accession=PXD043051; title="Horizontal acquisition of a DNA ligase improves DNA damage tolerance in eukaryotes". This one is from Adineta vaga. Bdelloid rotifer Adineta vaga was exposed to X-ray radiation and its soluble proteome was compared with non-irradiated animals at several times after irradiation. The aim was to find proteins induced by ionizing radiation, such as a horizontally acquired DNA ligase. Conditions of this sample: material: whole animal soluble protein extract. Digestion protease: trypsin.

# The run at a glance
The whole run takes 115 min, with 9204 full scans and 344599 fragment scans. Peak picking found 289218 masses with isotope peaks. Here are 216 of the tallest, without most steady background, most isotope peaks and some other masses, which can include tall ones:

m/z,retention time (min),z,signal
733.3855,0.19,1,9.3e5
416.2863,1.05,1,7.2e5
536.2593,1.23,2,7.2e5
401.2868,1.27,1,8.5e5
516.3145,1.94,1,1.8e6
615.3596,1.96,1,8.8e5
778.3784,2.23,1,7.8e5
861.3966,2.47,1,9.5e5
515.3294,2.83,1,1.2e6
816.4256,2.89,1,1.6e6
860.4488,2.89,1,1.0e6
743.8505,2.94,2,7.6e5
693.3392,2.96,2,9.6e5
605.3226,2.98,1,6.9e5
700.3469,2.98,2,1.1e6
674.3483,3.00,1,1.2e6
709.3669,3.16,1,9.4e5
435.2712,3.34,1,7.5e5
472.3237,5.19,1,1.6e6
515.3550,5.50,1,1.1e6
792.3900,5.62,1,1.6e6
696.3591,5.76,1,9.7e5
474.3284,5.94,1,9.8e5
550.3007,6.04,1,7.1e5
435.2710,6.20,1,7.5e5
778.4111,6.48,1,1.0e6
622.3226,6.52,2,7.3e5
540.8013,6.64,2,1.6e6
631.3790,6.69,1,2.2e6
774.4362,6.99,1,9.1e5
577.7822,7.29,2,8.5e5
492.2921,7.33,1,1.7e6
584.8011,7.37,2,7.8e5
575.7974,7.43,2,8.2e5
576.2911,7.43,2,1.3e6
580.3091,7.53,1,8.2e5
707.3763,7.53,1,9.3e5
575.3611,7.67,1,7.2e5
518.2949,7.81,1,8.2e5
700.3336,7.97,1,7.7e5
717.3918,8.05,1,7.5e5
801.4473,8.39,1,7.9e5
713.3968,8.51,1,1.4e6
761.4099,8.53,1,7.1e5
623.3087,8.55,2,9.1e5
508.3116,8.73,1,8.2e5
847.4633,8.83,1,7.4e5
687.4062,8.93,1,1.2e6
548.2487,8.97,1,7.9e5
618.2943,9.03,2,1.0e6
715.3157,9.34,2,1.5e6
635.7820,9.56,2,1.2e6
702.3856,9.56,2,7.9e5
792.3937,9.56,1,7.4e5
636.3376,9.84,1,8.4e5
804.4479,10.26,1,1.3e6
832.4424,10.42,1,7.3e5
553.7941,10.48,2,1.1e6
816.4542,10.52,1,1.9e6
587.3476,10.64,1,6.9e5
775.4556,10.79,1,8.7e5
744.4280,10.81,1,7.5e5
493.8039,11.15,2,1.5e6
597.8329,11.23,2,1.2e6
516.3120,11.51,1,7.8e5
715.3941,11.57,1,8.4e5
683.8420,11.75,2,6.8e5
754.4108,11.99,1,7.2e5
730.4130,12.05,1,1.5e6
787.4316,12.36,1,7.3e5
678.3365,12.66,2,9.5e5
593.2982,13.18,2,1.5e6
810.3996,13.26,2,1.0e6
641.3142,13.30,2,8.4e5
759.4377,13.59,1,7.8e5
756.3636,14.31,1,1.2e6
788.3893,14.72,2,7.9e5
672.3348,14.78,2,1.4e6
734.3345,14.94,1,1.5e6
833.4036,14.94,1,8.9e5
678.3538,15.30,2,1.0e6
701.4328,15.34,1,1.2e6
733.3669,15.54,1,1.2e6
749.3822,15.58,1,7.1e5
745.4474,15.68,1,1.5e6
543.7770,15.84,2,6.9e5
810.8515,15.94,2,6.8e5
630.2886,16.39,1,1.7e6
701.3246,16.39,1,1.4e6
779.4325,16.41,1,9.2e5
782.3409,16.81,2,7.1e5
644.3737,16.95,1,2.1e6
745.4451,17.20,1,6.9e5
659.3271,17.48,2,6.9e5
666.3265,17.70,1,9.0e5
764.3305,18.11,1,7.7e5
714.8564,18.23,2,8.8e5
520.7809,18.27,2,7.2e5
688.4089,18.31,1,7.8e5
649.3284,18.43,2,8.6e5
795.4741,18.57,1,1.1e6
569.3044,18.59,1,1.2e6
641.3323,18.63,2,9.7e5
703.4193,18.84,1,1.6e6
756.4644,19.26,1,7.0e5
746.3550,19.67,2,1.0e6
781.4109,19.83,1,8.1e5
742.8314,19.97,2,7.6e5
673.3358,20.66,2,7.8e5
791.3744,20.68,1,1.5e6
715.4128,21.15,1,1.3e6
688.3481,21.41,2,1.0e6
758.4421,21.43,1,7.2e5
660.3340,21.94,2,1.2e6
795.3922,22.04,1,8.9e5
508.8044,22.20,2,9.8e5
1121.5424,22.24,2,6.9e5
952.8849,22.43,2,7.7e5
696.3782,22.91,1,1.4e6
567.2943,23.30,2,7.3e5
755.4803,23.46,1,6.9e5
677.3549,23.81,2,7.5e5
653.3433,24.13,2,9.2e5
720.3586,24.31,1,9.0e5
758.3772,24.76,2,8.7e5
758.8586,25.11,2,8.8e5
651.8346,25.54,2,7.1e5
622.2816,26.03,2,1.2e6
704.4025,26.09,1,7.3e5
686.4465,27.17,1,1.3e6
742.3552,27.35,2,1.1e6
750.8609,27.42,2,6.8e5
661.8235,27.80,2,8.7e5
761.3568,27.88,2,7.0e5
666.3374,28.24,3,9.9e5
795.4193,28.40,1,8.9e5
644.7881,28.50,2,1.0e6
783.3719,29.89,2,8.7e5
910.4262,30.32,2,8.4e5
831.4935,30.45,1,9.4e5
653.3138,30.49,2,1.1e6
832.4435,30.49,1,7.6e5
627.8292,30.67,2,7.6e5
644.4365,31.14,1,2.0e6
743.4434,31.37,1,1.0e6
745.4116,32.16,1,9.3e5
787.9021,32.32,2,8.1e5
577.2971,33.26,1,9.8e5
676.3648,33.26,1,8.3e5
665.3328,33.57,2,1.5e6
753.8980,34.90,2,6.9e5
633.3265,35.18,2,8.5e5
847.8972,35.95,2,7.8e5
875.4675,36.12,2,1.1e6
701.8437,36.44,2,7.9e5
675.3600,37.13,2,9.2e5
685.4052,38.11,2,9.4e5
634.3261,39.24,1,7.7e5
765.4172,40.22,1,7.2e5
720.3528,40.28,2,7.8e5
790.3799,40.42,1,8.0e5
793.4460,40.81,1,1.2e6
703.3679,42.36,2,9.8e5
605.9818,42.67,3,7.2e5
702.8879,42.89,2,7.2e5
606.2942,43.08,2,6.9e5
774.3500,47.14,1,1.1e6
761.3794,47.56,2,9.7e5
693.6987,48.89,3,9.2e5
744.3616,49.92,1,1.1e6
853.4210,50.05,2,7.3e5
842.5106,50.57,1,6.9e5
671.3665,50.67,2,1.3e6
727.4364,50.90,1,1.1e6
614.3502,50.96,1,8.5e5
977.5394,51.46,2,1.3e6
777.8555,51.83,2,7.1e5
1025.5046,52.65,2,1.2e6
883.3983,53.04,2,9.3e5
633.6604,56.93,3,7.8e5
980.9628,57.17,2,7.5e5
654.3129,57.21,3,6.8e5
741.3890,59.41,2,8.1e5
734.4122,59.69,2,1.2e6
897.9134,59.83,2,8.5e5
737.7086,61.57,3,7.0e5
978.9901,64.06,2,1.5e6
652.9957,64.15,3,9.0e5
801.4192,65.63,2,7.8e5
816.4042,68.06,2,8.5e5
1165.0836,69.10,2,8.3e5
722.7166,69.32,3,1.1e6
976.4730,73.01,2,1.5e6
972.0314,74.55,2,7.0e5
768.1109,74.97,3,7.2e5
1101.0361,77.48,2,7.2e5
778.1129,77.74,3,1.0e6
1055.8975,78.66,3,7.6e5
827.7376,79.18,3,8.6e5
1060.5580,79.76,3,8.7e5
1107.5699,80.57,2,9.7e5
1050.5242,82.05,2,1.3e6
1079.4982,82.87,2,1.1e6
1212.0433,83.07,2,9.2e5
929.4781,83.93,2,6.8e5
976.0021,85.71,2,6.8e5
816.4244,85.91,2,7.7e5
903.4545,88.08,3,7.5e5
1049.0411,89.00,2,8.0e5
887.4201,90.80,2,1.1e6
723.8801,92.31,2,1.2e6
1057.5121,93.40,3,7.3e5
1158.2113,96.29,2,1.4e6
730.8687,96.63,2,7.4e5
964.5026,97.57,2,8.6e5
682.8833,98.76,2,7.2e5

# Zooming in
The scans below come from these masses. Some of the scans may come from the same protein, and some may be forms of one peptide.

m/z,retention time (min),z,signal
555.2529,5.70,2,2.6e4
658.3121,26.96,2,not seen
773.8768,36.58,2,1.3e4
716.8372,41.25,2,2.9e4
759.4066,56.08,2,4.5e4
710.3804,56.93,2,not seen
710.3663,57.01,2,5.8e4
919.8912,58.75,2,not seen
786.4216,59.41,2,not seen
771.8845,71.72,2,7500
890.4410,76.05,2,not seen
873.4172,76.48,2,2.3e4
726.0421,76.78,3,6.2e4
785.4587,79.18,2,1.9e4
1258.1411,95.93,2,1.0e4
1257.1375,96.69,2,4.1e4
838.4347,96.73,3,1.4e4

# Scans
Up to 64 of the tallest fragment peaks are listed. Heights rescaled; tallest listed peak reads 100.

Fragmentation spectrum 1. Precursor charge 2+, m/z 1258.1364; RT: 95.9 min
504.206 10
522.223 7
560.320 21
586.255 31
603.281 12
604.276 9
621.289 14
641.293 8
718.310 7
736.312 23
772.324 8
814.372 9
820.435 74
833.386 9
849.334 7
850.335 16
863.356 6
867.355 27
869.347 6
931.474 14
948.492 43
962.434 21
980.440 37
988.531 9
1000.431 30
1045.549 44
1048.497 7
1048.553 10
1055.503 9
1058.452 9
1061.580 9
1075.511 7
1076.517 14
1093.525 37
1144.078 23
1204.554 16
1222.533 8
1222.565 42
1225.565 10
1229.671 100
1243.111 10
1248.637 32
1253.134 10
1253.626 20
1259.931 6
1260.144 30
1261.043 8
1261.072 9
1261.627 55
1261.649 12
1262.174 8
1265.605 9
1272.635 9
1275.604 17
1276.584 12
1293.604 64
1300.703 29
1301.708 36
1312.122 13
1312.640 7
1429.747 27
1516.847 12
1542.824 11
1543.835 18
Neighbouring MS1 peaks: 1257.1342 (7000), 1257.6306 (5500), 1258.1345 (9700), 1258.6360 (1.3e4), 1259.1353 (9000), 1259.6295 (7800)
Identified fragments: 988.531 [y8+] | 1045.549 [y9+] | 1144.078 [y20++] | 586.255 [b5+] | 814.372 [b7+] | 1000.431 [b9+]
Peptide candidates: {"DLPMEIDGEPFLLGPC[Carbamidomethyl]QITITR": "90%"}
Protein: Diacylglycerol kinase (EDS130_LOCUS10096, A0A814A669, Adineta ricciae)

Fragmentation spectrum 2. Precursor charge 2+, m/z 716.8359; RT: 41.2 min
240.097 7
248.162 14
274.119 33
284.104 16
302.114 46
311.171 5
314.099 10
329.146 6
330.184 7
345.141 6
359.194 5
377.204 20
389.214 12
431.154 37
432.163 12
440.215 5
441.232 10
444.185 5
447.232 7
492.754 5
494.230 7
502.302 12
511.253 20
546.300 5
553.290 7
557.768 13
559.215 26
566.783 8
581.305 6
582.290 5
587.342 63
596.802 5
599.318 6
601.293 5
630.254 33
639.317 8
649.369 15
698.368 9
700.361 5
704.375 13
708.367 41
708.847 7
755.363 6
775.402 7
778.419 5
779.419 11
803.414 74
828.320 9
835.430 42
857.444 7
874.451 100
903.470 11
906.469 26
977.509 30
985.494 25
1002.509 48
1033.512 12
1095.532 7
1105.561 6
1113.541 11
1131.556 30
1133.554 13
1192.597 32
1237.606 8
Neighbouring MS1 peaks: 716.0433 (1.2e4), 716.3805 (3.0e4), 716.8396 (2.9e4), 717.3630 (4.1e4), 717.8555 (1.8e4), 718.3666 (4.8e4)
Identified fragments: 248.162 [y2+] | 377.204 [y3+] | 587.342 [y5+] | 803.414 [y7+] | 874.451 [y8+] | 1002.509 [y9+] | 1131.556 [y10+] | 302.114 [b2+] | 431.154 [b3+] | 559.215 [b4+] | 630.254 [b5+] | 359.194 [y3-H2O+] | 698.368 [y6-H2O+] | 985.494 [y9-NH3+] | 492.754 [y9-H2O++] | 1113.541 [y10-H2O+] | 557.768 [y10-NH3++] | 284.104 [b2-H2O+] | 828.320 [b7-H2O+] | 274.119 [a2+] | 329.146 [int. EQA] | 444.185 [int. WEQ]
Peptide candidates: {"DWEQASEPIETK": "99%"}
Protein: a variant or close relative of Epimerase family protein SDR39U1 (EDS130_LOCUS18420, A0A814QTR6, Adineta ricciae)
Probable co-eluting peptide: QISQAAGEFLNQK (2+), giving 389.214 [y3+] | 502.302 [y4+] | 599.318 [b6+] | 649.369 [y5+] | 835.430 [y7+] | 906.469 [y8+] | 977.509 [y9+] | 1105.561 [y10+] | 1192.597 [y11+]

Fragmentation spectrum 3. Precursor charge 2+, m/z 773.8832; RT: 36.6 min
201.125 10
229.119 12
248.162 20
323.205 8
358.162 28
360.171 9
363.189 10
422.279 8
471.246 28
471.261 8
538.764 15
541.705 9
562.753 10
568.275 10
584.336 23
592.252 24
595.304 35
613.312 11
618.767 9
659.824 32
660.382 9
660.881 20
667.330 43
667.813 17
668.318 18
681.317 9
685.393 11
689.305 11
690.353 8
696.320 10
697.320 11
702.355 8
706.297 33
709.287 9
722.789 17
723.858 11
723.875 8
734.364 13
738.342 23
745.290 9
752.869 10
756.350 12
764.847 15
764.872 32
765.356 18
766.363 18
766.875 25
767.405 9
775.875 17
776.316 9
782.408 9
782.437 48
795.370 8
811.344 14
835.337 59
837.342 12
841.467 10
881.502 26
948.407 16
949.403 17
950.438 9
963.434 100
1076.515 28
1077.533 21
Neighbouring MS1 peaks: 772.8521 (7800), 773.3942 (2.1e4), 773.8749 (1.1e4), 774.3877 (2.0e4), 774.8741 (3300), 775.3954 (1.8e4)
Identified fragments: 592.252 [y4+] | 706.297 [y5+] | 835.337 [y6+] | 963.434 [y7+] | 1076.515 [y8+] | 538.764 [y8++] | 595.304 [y9++] | 659.824 [y10++] | 229.119 [b2+] | 358.162 [b3+] | 471.246 [b4+] | 584.336 [b5+] | 841.467 [b7+] | 201.125 [a2+] | 764.872 [p-H2O++]
Peptide candidates: {"DIELLKENC[Carbamidomethyl]EQR": "99%"}
Protein: Uncharacterized protein (EDS130_LOCUS961, A0A813N1X3, Adineta ricciae)

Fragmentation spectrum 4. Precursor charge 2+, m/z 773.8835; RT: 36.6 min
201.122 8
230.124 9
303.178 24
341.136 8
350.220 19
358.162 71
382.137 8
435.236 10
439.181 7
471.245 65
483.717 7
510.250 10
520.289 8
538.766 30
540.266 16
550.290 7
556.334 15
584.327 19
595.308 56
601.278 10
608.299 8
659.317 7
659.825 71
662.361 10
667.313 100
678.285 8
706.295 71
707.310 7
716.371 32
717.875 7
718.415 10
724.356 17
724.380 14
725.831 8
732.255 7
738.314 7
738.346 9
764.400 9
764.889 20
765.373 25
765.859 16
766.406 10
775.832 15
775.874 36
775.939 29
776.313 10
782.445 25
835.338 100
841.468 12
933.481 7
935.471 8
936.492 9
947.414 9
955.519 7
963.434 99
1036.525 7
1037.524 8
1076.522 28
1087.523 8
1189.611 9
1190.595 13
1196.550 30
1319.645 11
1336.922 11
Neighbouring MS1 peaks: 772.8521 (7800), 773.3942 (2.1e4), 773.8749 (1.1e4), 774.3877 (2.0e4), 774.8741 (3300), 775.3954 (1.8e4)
Same precursor as scan 3 and at about the same time. Shared peaks include scan 3's b7+, y5+, y6+, y7+, y8+, y8++, y9++ and y10++.
Identified fragments: 303.178 [y2+] | 706.295 [y5+] | 835.338 [y6+] | 963.434 [y7+] | 1076.522 [y8+] | 538.766 [y8++] | 1189.611 [y9+] | 595.308 [y9++] | 659.825 [y10++] | 716.371 [y11++] | 358.162 [b3+] | 471.245 [b4+] | 584.327 [b5+] | 841.468 [b7+] | 955.519 [b8+] | 201.122 [a2+] | 556.334 [a5+] | 765.373 [p-NH3++]
Peptide candidates: {"DIELLKENC[Carbamidomethyl]EQR": "99%"}
Protein: Uncharacterized protein (EDS130_LOCUS961, A0A813N1X3, Adineta ricciae)

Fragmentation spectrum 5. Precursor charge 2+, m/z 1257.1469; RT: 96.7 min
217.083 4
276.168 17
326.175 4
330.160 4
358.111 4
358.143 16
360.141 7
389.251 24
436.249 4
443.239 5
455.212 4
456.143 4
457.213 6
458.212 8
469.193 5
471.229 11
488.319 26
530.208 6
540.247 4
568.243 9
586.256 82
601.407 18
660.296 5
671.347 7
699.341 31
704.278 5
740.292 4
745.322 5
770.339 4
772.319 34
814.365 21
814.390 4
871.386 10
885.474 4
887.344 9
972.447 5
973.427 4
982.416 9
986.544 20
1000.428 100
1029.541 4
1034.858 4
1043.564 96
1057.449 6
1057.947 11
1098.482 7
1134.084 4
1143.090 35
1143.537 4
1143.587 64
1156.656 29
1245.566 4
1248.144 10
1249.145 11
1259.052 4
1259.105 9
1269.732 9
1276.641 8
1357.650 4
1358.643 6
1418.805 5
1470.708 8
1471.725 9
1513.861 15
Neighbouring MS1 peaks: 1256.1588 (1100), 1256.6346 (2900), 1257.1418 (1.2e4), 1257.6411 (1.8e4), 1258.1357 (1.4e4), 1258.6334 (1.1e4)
Identified fragments: 276.168 [y2+] | 389.251 [y3+] | 488.319 [y4+] | 601.407 [y5+] | 986.544 [y8+] | 1043.564 [y9+] | 1156.656 [y10+] | 1269.732 [y11+] | 1513.861 [y13+] | 1143.090 [y20++] | 326.175 [b3+] | 457.213 [b4+] | 586.256 [b5+] | 699.341 [b6+] | 814.365 [b7+] | 871.386 [b8+] | 1000.428 [b9+] | 1357.650 [b12+] | 1470.708 [b13+] | 1134.084 [y20-H2O++] | 568.243 [b5-H2O+] | 982.416 [b9-H2O+] | 671.347 [a6+] | 1248.144 [p-H2O++] | 358.143 [int. PME] | 471.229 [int. LPME] | 1143.587 [y20++ isotope]
Peptide candidates: {"DLPMEIDGEPFLLGPC[Carbamidomethyl]QIVITR": "99%"}
Protein: a variant or close relative of Diacylglycerol kinase (EDS130_LOCUS10096, A0A814A669, Adineta ricciae)

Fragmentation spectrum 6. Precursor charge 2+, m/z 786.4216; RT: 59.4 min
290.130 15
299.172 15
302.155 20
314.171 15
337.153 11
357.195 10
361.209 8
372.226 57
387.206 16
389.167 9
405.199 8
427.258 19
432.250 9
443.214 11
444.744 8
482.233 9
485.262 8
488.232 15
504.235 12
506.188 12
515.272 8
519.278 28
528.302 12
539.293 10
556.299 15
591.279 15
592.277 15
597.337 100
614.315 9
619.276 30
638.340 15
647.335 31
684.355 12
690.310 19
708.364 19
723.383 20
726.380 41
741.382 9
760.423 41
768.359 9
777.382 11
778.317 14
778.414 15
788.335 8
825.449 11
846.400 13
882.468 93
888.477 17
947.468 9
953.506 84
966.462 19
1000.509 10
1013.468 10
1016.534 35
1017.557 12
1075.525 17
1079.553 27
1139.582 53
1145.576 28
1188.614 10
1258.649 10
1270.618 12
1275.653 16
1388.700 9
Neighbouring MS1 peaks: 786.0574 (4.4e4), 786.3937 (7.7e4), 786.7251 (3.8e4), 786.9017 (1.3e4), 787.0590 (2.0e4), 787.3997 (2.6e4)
Identified fragments: 361.209 [y3+] | 432.250 [y4+] | 519.278 [y5+] | 647.335 [y6+] | 760.423 [y7+] | 888.477 [y8+] | 444.744 [y8++] | 1016.534 [y9+] | 1145.576 [y10+] | 1258.649 [y11+] | 314.171 [b3+] | 427.258 [b4+] | 556.299 [b5+] | 684.355 [b6+] | 528.302 [a5+] | 485.262 [int. LELE]
Peptide candidates: {"ALELEQQIQSAVDK": "99%"}
Protein: Guanine nucleotide-binding protein-like 1 (EDS130_LOCUS16346, A0A814IW63, Adineta ricciae)
Probable co-eluting peptide: LGMMWAGVEPQPQK (2+), giving 302.155 [b3+] | 372.226 [y3+] | 597.337 [y5+] | 619.276 [b5+] | 690.310 [b6+] | 726.380 [y6+] | 825.449 [y7+] | 846.400 [b8+] | 882.468 [y8+] | 953.506 [y9+] | 1139.582 [y10+] | 1270.618 [y11+]

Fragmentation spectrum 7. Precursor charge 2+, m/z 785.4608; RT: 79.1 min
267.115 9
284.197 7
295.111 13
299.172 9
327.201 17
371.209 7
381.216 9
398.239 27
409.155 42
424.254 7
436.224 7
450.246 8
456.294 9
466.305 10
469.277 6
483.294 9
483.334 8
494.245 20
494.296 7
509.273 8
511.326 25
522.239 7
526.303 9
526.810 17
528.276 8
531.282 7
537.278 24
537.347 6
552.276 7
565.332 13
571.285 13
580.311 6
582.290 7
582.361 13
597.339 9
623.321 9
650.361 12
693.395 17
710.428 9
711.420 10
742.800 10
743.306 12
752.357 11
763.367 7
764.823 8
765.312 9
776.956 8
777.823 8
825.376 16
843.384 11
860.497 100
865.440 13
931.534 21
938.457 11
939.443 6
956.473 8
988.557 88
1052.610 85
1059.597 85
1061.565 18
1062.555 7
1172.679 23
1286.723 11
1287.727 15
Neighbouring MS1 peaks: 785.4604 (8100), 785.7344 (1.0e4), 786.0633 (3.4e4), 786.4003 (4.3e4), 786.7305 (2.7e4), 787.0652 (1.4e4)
Identified fragments: 450.246 [y3+] | 537.278 [y4+] | 650.361 [y5+] | 860.497 [y7+] | 931.534 [y8+] | 988.557 [y9+] | 1059.597 [y10+] | 1172.679 [y11+] | 1286.723 [y12+] | 693.395 [y13++] | 284.197 [b3+] | 398.239 [b4+] | 511.326 [b5+] | 582.361 [b6+] | 381.216 [b4-NH3+] | 494.296 [b5-NH3+] | 565.332 [b6-NH3+] | 299.172 [int. NLA] | 327.201 [int. IVN] | 1287.727 [y12+ isotope]
Peptide candidates: {"AIVNLAGAPLISFQR": "50%", "AIVNLAGAPLLSFQR": "50%"}
Protein: Epimerase family protein SDR39U1 (EDS130_LOCUS18420, A0A814QTR6, Adineta ricciae)

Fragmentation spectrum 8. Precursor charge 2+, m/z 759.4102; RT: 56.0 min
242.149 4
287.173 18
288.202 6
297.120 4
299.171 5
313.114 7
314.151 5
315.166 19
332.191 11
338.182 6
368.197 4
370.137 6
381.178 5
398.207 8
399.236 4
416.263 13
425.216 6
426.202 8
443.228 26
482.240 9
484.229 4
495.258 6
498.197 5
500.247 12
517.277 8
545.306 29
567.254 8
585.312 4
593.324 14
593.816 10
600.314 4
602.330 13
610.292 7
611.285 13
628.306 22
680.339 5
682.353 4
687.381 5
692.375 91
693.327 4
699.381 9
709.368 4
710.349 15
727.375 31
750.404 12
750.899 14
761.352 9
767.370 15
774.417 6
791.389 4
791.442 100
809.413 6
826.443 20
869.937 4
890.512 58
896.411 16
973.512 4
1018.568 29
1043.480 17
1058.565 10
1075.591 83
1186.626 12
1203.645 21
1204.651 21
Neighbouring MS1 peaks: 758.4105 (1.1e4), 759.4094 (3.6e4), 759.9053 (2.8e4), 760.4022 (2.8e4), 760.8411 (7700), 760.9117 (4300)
Identified fragments: 288.202 [y2+] | 416.263 [y3+] | 545.306 [y4+] | 692.375 [y5+] | 791.442 [y6+] | 890.512 [y7+] | 1018.568 [y8+] | 1075.591 [y9+] | 1203.645 [y10+] | 602.330 [y10++] | 687.381 [y12++] | 315.166 [b4+] | 443.228 [b5+] | 500.247 [b6+] | 628.306 [b7+] | 727.375 [b8+] | 826.443 [b9+] | 973.512 [b10+] | 399.236 [y3-NH3+] | 774.417 [y6-NH3+] | 1058.565 [y9-NH3+] | 1186.626 [y10-NH3+] | 593.324 [y10-H2O++] | 593.816 [y10-NH3++] | 425.216 [b5-H2O+] | 426.202 [b5-NH3+] | 482.240 [b6-H2O+] | 610.292 [b7-H2O+] | 611.285 [b7-NH3+] | 709.368 [b8-H2O+] | 710.349 [b8-NH3+] | 809.413 [b9-NH3+] | 287.173 [a4+] | 600.314 [a7+] | 699.381 [a8+] | 750.404 [p-H2O++] | 750.899 [p-NH3++] | 242.149 [int. LQ] | 299.171 [int. GLQ] | 1204.651 [y10+ isotope]
Peptide candidates: {"SGGLQGQVVFEQLR": "99%"}
Protein: Diacylglycerol kinase (EDS130_LOCUS10096, A0A814A669, Adineta ricciae)

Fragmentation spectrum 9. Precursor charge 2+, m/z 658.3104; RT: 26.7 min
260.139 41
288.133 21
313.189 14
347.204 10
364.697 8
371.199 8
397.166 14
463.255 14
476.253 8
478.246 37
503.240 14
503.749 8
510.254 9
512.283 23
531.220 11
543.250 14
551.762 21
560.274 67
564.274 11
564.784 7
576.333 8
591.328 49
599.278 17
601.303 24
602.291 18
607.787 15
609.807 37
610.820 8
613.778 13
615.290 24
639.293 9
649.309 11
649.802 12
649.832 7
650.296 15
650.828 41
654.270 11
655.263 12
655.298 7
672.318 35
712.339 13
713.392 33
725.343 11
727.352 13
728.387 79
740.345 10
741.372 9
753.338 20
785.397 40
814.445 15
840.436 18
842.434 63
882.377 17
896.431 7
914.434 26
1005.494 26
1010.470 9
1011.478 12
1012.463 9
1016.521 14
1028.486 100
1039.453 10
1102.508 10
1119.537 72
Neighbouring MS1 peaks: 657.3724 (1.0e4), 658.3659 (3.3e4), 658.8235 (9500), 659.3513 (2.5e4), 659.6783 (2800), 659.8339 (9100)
Identified fragments: 512.283 [y4+] | 672.318 [y5+] | 785.397 [y6+] | 914.434 [y7+] | 1028.486 [y8+] | 607.787 [y9++] | 288.133 [b2+] | 531.220 [b4+] | 655.298 [y5-NH3+] | 896.431 [y7-H2O+] | 1010.470 [y8-H2O+] | 599.278 [y9-NH3++] | 260.139 [a2+] | 649.309 [p-H2O++] | 649.802 [p-NH3++] | 397.166 [int. C[Carbamidomethyl]HV]
Peptide candidates: {"TWNELC[Carbamidomethyl]HVEK": "99%"}
Protein: Uncharacterized protein (EDS130_LOCUS961, A0A813N1X3, Adineta ricciae)

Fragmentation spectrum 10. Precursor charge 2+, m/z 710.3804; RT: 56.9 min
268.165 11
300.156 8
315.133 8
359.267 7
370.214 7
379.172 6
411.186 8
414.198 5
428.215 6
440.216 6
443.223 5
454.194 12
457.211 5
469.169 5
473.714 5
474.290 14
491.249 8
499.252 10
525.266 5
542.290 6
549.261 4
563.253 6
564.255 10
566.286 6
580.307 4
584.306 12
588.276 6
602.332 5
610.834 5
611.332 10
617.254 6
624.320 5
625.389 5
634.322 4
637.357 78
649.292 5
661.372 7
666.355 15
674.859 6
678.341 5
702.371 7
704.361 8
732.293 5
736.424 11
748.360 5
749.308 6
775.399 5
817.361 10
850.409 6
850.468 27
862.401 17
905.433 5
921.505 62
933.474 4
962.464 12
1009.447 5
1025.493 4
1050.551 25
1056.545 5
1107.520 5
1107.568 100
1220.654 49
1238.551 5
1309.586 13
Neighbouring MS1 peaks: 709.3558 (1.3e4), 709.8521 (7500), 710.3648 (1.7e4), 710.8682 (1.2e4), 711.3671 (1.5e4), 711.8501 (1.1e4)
Identified fragments: 359.267 [y3+] | 474.290 [y4+] | 637.357 [y5+] | 736.424 [y6+] | 850.468 [y7+] | 921.505 [y8+] | 1050.551 [y9+] | 1107.568 [y10+] | 1220.654 [y11+] | 610.834 [y11++] | 674.859 [y12++] | 499.252 [b5+] | 300.156 [int. IGE] | 315.133 [int. EAN] | 414.198 [int. EANV] | 428.215 [int. QIGE] | 491.249 [int. VYDL]
Peptide candidates: {"AQIGEANVYDLVK": "99%"}
Protein: a variant or close relative of Diacylglycerol kinase (EDS130_LOCUS10096, A0A814A669, Adineta ricciae)

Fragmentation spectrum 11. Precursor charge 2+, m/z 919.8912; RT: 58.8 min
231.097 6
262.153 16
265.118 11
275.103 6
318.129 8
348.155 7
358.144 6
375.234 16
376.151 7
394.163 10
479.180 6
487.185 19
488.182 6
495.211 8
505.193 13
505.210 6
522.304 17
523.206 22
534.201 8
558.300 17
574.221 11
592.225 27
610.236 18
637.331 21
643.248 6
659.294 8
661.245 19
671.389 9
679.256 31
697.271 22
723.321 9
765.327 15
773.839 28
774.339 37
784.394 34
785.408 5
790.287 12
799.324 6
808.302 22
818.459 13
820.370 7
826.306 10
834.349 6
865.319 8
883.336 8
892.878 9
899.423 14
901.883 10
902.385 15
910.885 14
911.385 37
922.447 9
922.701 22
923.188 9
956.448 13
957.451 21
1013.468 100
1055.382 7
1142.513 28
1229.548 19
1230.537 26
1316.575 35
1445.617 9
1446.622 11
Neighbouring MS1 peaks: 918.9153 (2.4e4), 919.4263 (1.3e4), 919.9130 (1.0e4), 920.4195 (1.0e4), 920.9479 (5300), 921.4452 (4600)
Identified fragments: 262.153 [y2+] | 375.234 [y3+] | 522.304 [y4+] | 637.331 [y5+] | 784.394 [y6+] | 899.423 [y7+] | 956.448 [y8+] | 1013.468 [y9+] | 1142.513 [y10+] | 1229.548 [y11+] | 1316.575 [y12+] | 1445.617 [y13+] | 723.321 [y13++] | 773.839 [y14++] | 394.163 [b3+] | 523.206 [b4+] | 610.236 [b5+] | 697.271 [b6+] | 826.306 [b7+] | 883.336 [b8+] | 1055.382 [b10+] | 765.327 [y14-NH3++] | 275.103 [b2-H2O+] | 376.151 [b3-H2O+] | 505.193 [b4-H2O+] | 592.225 [b5-H2O+] | 679.256 [b6-H2O+] | 808.302 [b7-H2O+] | 865.319 [b8-H2O+] | 265.118 [a2+] | 495.211 [a4+] | 910.885 [p-H2O++] | 911.385 [p-NH3++] | 231.097 [int. TE] | 318.129 [int. TES] | 774.339 [y14++ isotope] | 1446.622 [y13+ isotope]
Peptide candidates: {"EYTESSEGGDFDFLSR": "99%"}
Protein: Epimerase family protein SDR39U1 (EDS130_LOCUS18420, A0A814QTR6, Adineta ricciae)

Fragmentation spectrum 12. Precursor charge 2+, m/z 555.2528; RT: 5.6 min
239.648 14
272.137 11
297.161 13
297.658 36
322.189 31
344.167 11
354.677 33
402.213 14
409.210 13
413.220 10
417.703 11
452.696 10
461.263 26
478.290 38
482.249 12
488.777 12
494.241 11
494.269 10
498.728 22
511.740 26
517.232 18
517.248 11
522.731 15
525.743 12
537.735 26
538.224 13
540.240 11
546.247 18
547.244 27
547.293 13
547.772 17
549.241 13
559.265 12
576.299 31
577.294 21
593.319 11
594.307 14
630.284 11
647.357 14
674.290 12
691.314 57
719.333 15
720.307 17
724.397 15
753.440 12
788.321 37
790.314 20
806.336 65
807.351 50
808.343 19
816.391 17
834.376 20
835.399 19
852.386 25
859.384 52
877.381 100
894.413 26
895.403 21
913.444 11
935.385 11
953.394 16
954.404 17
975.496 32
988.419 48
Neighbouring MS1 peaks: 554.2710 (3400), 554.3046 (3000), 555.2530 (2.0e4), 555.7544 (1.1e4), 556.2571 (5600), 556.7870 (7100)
Identified fragments: 322.189 [y2+] | 478.290 [y3+] | 593.319 [y4+] | 297.161 [y4++] | 354.677 [y5++] | 894.413 [y7+] | 511.740 [y8++] | 788.321 [b7+] | 935.385 [b8+] | 461.263 [y3-NH3+] | 576.299 [y4-NH3+] | 691.314 [y5-NH3+] | 877.381 [y7-NH3+] | 546.247 [p-H2O++]
Peptide candidates: {"SQADDDRFR": "99%"}
Protein: Diacylglycerol kinase (EDS130_LOCUS10096, A0A814A669, Adineta ricciae)

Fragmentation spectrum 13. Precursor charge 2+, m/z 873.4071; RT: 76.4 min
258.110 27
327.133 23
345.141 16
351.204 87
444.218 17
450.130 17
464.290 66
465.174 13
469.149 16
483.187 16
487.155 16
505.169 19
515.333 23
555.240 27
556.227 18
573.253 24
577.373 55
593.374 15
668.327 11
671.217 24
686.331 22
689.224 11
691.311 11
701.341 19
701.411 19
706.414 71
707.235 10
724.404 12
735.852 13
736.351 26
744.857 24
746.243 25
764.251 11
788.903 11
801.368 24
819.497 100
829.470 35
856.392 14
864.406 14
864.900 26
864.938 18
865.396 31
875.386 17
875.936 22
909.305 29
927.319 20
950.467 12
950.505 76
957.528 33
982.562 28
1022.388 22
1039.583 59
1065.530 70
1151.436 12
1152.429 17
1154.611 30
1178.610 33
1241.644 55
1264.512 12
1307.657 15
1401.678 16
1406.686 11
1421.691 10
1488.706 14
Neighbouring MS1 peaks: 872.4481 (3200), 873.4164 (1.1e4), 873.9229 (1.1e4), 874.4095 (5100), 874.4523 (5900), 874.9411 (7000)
Identified fragments: 351.204 [y3+] | 464.290 [y4+] | 577.373 [y5+] | 706.414 [y6+] | 819.497 [y7+] | 982.562 [y8+] | 1039.583 [y9+] | 1154.611 [y10+] | 1241.644 [y11+] | 1401.678 [y12+] | 701.341 [y12++] | 1488.706 [y13+] | 744.857 [y13++] | 258.110 [b2+] | 345.141 [b3+] | 505.169 [b4+] | 707.235 [b6+] | 764.251 [b7+] | 927.319 [b8+] | 735.852 [y13-H2O++] | 736.351 [y13-NH3++] | 327.133 [b3-H2O+] | 689.224 [b6-H2O+] | 746.243 [b7-H2O+] | 909.305 [b8-H2O+] | 1022.388 [b9-H2O+] | 1151.436 [b10-H2O+] | 1264.512 [b11-H2O+] | 864.406 [p-H2O++] | 864.900 [p-NH3++] | 450.130 [int. SC[Carbamidomethyl]SD] | 865.396 [p-NH3++ isotope] | 1152.429 [b10-H2O+ isotope]
Peptide candidates: {"EQSC[Carbamidomethyl]SDGYLEIIGFK": "99%"}
Protein: Diacylglycerol kinase (EDS130_LOCUS10096, A0A814A669, Adineta ricciae)
Probable co-eluting peptide: GLGIGDNYQQWNLLR (2+), giving 515.333 [y4+] | 701.411 [y5+] | 829.470 [y6+] | 957.528 [y7+] | 1406.686 [y11+]

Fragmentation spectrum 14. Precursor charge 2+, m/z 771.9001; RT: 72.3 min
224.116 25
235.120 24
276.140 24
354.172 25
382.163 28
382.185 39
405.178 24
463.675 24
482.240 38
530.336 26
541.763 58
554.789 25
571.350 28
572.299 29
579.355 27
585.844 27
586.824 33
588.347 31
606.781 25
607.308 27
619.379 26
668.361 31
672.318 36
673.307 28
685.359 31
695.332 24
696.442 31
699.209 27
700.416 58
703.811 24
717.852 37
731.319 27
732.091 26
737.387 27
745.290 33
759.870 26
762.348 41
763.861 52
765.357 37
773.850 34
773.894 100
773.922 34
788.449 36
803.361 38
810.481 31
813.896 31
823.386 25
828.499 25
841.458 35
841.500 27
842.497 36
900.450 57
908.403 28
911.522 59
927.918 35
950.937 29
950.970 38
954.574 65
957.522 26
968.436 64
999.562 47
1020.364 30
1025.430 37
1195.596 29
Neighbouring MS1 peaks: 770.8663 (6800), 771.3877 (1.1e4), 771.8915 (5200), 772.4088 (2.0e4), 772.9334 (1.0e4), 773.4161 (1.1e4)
Identified fragments: none made
Peptide candidates: no peptide assigned

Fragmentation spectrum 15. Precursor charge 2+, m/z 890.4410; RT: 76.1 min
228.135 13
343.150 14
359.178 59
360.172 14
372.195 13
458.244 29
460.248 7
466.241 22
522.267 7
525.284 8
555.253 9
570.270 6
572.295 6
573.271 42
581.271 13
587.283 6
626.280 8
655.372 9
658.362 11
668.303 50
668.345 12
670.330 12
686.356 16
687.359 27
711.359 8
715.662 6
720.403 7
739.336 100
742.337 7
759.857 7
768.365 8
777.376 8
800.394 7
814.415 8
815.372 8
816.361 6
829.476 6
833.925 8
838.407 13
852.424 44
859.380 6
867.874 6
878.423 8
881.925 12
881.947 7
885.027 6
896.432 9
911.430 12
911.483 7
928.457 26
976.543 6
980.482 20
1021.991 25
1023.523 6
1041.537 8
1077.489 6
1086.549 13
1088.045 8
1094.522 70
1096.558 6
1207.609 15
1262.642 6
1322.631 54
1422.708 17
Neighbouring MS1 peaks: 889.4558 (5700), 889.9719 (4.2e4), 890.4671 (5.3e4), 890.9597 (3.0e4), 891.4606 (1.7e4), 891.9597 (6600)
Identified fragments: 466.241 [y3+] | 581.271 [y4+] | 668.303 [y5+] | 739.336 [y6+] | 852.424 [y7+] | 980.482 [y8+] | 1094.522 [y9+] | 1207.609 [y10+] | 1322.631 [y11+] | 711.359 [y12++] | 228.135 [b2+] | 359.178 [b3+] | 458.244 [b4+] | 573.271 [b5+] | 686.356 [b6+] | 800.394 [b7+] | 928.457 [b8+] | 1041.537 [b9+] | 1077.489 [y9-NH3+] | 768.365 [y13-NH3++] | 668.345 [b6-H2O+] | 911.430 [b8-NH3+] | 1023.523 [b9-H2O+] | 658.362 [a6+] | 881.925 [p-NH3++]
Peptide candidates: {"NLMVDINQLASDYQR": "99%"}
Protein: Uncharacterized protein (EDS130_LOCUS961, A0A813N1X3, Adineta ricciae)

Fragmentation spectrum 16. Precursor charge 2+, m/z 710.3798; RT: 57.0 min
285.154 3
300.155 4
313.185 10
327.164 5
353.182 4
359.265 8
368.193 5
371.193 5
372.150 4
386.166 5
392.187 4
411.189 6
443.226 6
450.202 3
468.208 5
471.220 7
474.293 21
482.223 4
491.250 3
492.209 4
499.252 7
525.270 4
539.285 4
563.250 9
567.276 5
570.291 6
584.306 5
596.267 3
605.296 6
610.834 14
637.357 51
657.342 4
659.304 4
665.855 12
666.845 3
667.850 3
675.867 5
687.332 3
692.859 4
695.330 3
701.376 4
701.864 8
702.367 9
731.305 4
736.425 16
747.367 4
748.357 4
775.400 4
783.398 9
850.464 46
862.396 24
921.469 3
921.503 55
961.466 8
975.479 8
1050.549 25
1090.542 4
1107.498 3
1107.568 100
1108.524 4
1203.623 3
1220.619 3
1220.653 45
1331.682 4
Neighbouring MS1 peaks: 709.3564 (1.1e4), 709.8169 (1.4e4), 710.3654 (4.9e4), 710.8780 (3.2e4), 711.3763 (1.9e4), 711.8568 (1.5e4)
Same precursor as scan 10 and at about the same time. Shared peaks include that scan's y5+, y6+, y7+, y8+, y9+, y10+, y11+ and y11++.
Identified fragments: 359.265 [y3+] | 474.293 [y4+] | 637.357 [y5+] | 736.425 [y6+] | 850.464 [y7+] | 921.503 [y8+] | 1050.549 [y9+] | 1107.568 [y10+] | 1220.653 [y11+] | 610.834 [y11++] | 313.185 [b3+] | 499.252 [b5+] | 570.291 [b6+] | 783.398 [b8+] | 1090.542 [y10-NH3+] | 1203.623 [y11-NH3+] | 1331.682 [y12-NH3+] | 665.855 [y12-H2O++] | 353.182 [b4-NH3+] | 482.223 [b5-NH3+] | 701.376 [p-H2O++] | 701.864 [p-NH3++] | 285.154 [int. ANV] | 300.155 [int. IGE] | 371.193 [int. IGEA] | 372.150 [int. GEAN] | 491.250 [int. VYDL] | 492.209 [int. NVYD] | 702.367 [p-NH3++ isotope]
Peptide candidates: {"AQIGEANVYDLVK": "99%"}
Protein: a variant or close relative of Diacylglycerol kinase (EDS130_LOCUS10096, A0A814A669, Adineta ricciae)

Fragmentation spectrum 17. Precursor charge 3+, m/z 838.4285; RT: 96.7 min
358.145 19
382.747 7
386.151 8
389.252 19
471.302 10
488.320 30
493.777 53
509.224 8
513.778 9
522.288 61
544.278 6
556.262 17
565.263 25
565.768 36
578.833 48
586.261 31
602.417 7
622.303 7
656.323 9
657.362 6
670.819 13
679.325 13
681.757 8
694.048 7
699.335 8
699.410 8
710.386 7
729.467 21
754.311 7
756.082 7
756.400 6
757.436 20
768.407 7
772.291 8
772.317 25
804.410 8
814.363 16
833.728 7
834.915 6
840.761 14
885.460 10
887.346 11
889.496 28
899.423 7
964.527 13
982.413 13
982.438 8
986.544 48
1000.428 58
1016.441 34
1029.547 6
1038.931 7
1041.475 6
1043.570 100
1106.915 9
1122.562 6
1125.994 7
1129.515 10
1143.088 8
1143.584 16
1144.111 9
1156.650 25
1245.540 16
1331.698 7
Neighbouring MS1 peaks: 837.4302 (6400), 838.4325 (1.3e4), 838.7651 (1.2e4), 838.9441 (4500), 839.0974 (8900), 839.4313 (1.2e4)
Same neutral mass as scan 5, at another charge and at about the same time. The peaks in common include scan 5's b7+, b9+, y3+, y4+, y8+, y9+, y10+ and y20++.
Identified fragments: 389.252 [y3+] | 488.320 [y4+] | 729.467 [y6+] | 889.496 [y7+] | 986.544 [y8+] | 493.777 [y8++] | 1043.570 [y9+] | 522.288 [y9++] | 1156.650 [y10+] | 578.833 [y10++] | 757.436 [y13++] | 964.527 [y17++] | 1143.088 [y20++] | 586.261 [b5+] | 699.335 [b6+] | 814.363 [b7+] | 1000.428 [b9+] | 513.778 [y9-NH3++] | 982.413 [b9-H2O+] | 358.145 [int. PME] | 386.151 [int. PC[Carbamidomethyl]Q] | 1143.584 [y20++ isotope]
Peptide candidates: {"DLPMEIDGEPFLLGPC[Carbamidomethyl]QIVITR": "99%"}
Protein: a variant or close relative of Diacylglycerol kinase (EDS130_LOCUS10096, A0A814A669, Adineta ricciae)

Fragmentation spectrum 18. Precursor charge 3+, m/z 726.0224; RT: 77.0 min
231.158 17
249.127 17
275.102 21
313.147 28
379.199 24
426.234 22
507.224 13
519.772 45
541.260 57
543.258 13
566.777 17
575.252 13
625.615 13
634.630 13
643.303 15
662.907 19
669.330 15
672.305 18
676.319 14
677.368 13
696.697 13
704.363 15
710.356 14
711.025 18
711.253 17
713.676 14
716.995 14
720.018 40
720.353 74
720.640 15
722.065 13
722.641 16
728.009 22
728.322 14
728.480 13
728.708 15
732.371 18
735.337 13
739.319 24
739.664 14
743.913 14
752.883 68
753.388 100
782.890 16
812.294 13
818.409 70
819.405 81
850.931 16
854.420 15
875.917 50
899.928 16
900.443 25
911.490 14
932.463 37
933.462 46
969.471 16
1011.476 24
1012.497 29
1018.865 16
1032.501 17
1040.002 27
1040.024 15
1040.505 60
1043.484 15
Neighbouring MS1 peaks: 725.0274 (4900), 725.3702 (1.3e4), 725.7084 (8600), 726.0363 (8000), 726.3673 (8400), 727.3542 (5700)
Identified fragments: 379.199 [y3+] | 704.363 [y11++] | 752.883 [y12++] | 818.409 [y13++] | 875.917 [y14++] | 932.463 [y15++] | 1011.476 [y17++] | 1040.002 [y18++] | 313.147 [b4+] | 426.234 [b5+] | 541.260 [b6+] | 672.305 [b7+] | 753.388 [b14++] | 720.018 [p-H2O+++] | 720.353 [p-NH3+++] | 1040.505 [y18++ isotope]
Peptide candidates: {"PGSALDMPVRPPWTYEMTK": "99%"}
Protein: Guanine nucleotide-binding protein-like 1 (EDS130_LOCUS16346, A0A814IW63, Adineta ricciae)

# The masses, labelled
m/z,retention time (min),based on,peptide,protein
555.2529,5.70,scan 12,SQADDDRFR,Diacylglycerol kinase (A0A814A669)
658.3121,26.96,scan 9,TWNELC[Carbamidomethyl]HVEK,Uncharacterized protein (A0A813N1X3)
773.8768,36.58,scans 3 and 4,DIELLKENC[Carbamidomethyl]EQR,Uncharacterized protein (A0A813N1X3)
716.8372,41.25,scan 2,DWEQASEPIETK,a variant or close relative of Epimerase family protein SDR39U1 (A0A814QTR6)
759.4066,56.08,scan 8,SGGLQGQVVFEQLR,Diacylglycerol kinase (A0A814A669)
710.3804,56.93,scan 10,AQIGEANVYDLVK,a variant or close relative of Diacylglycerol kinase (A0A814A669)
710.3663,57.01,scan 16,AQIGEANVYDLVK,a variant or close relative of Diacylglycerol kinase (A0A814A669)
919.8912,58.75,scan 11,EYTESSEGGDFDFLSR,Epimerase family protein SDR39U1 (A0A814QTR6)
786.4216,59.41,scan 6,ALELEQQIQSAVDK,Guanine nucleotide-binding protein-like 1 (A0A814IW63)
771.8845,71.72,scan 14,unassigned,-
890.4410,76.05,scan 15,NLMVDINQLASDYQR,Uncharacterized protein (A0A813N1X3)
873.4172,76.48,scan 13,EQSC[Carbamidomethyl]SDGYLEIIGFK,Diacylglycerol kinase (A0A814A669)
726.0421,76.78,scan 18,PGSALDMPVRPPWTYEMTK,Guanine nucleotide-binding protein-like 1 (A0A814IW63)
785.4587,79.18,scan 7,AIVNLAGAPLISFQR (I or L uncertain),Epimerase family protein SDR39U1 (A0A814QTR6)
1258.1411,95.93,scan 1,DLPMEIDGEPFLLGPC[Carbamidomethyl]QITITR,Diacylglycerol kinase (A0A814A669)
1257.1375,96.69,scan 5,DLPMEIDGEPFLLGPC[Carbamidomethyl]QIVITR,a variant or close relative of Diacylglycerol kinase (A0A814A669)
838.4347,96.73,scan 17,DLPMEIDGEPFLLGPC[Carbamidomethyl]QIVITR,a variant or close relative of Diacylglycerol kinase (A0A814A669)

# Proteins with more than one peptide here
- Scans 1, 5, 8, 10, 12, 13, 16 and 17: 6 peptides of Diacylglycerol kinase (EDS130_LOCUS10096, A0A814A669, Adineta ricciae) or of its close relatives.
- Scans 2, 7 and 11: 3 peptides of Epimerase family protein SDR39U1 (EDS130_LOCUS18420, A0A814QTR6, Adineta ricciae) or of its close relatives.
- Scans 3, 4, 9 and 15: 3 peptides of Uncharacterized protein (EDS130_LOCUS961, A0A813N1X3, Adineta ricciae). These scans cover residues 72-98 and 272-281 of its 606 residues.
- Scans 6 and 18: 2 peptides of Guanine nucleotide-binding protein-like 1 (EDS130_LOCUS16346, A0A814IW63, Adineta ricciae). These scans cover residues 111-129 and 523-536 of its 626 residues.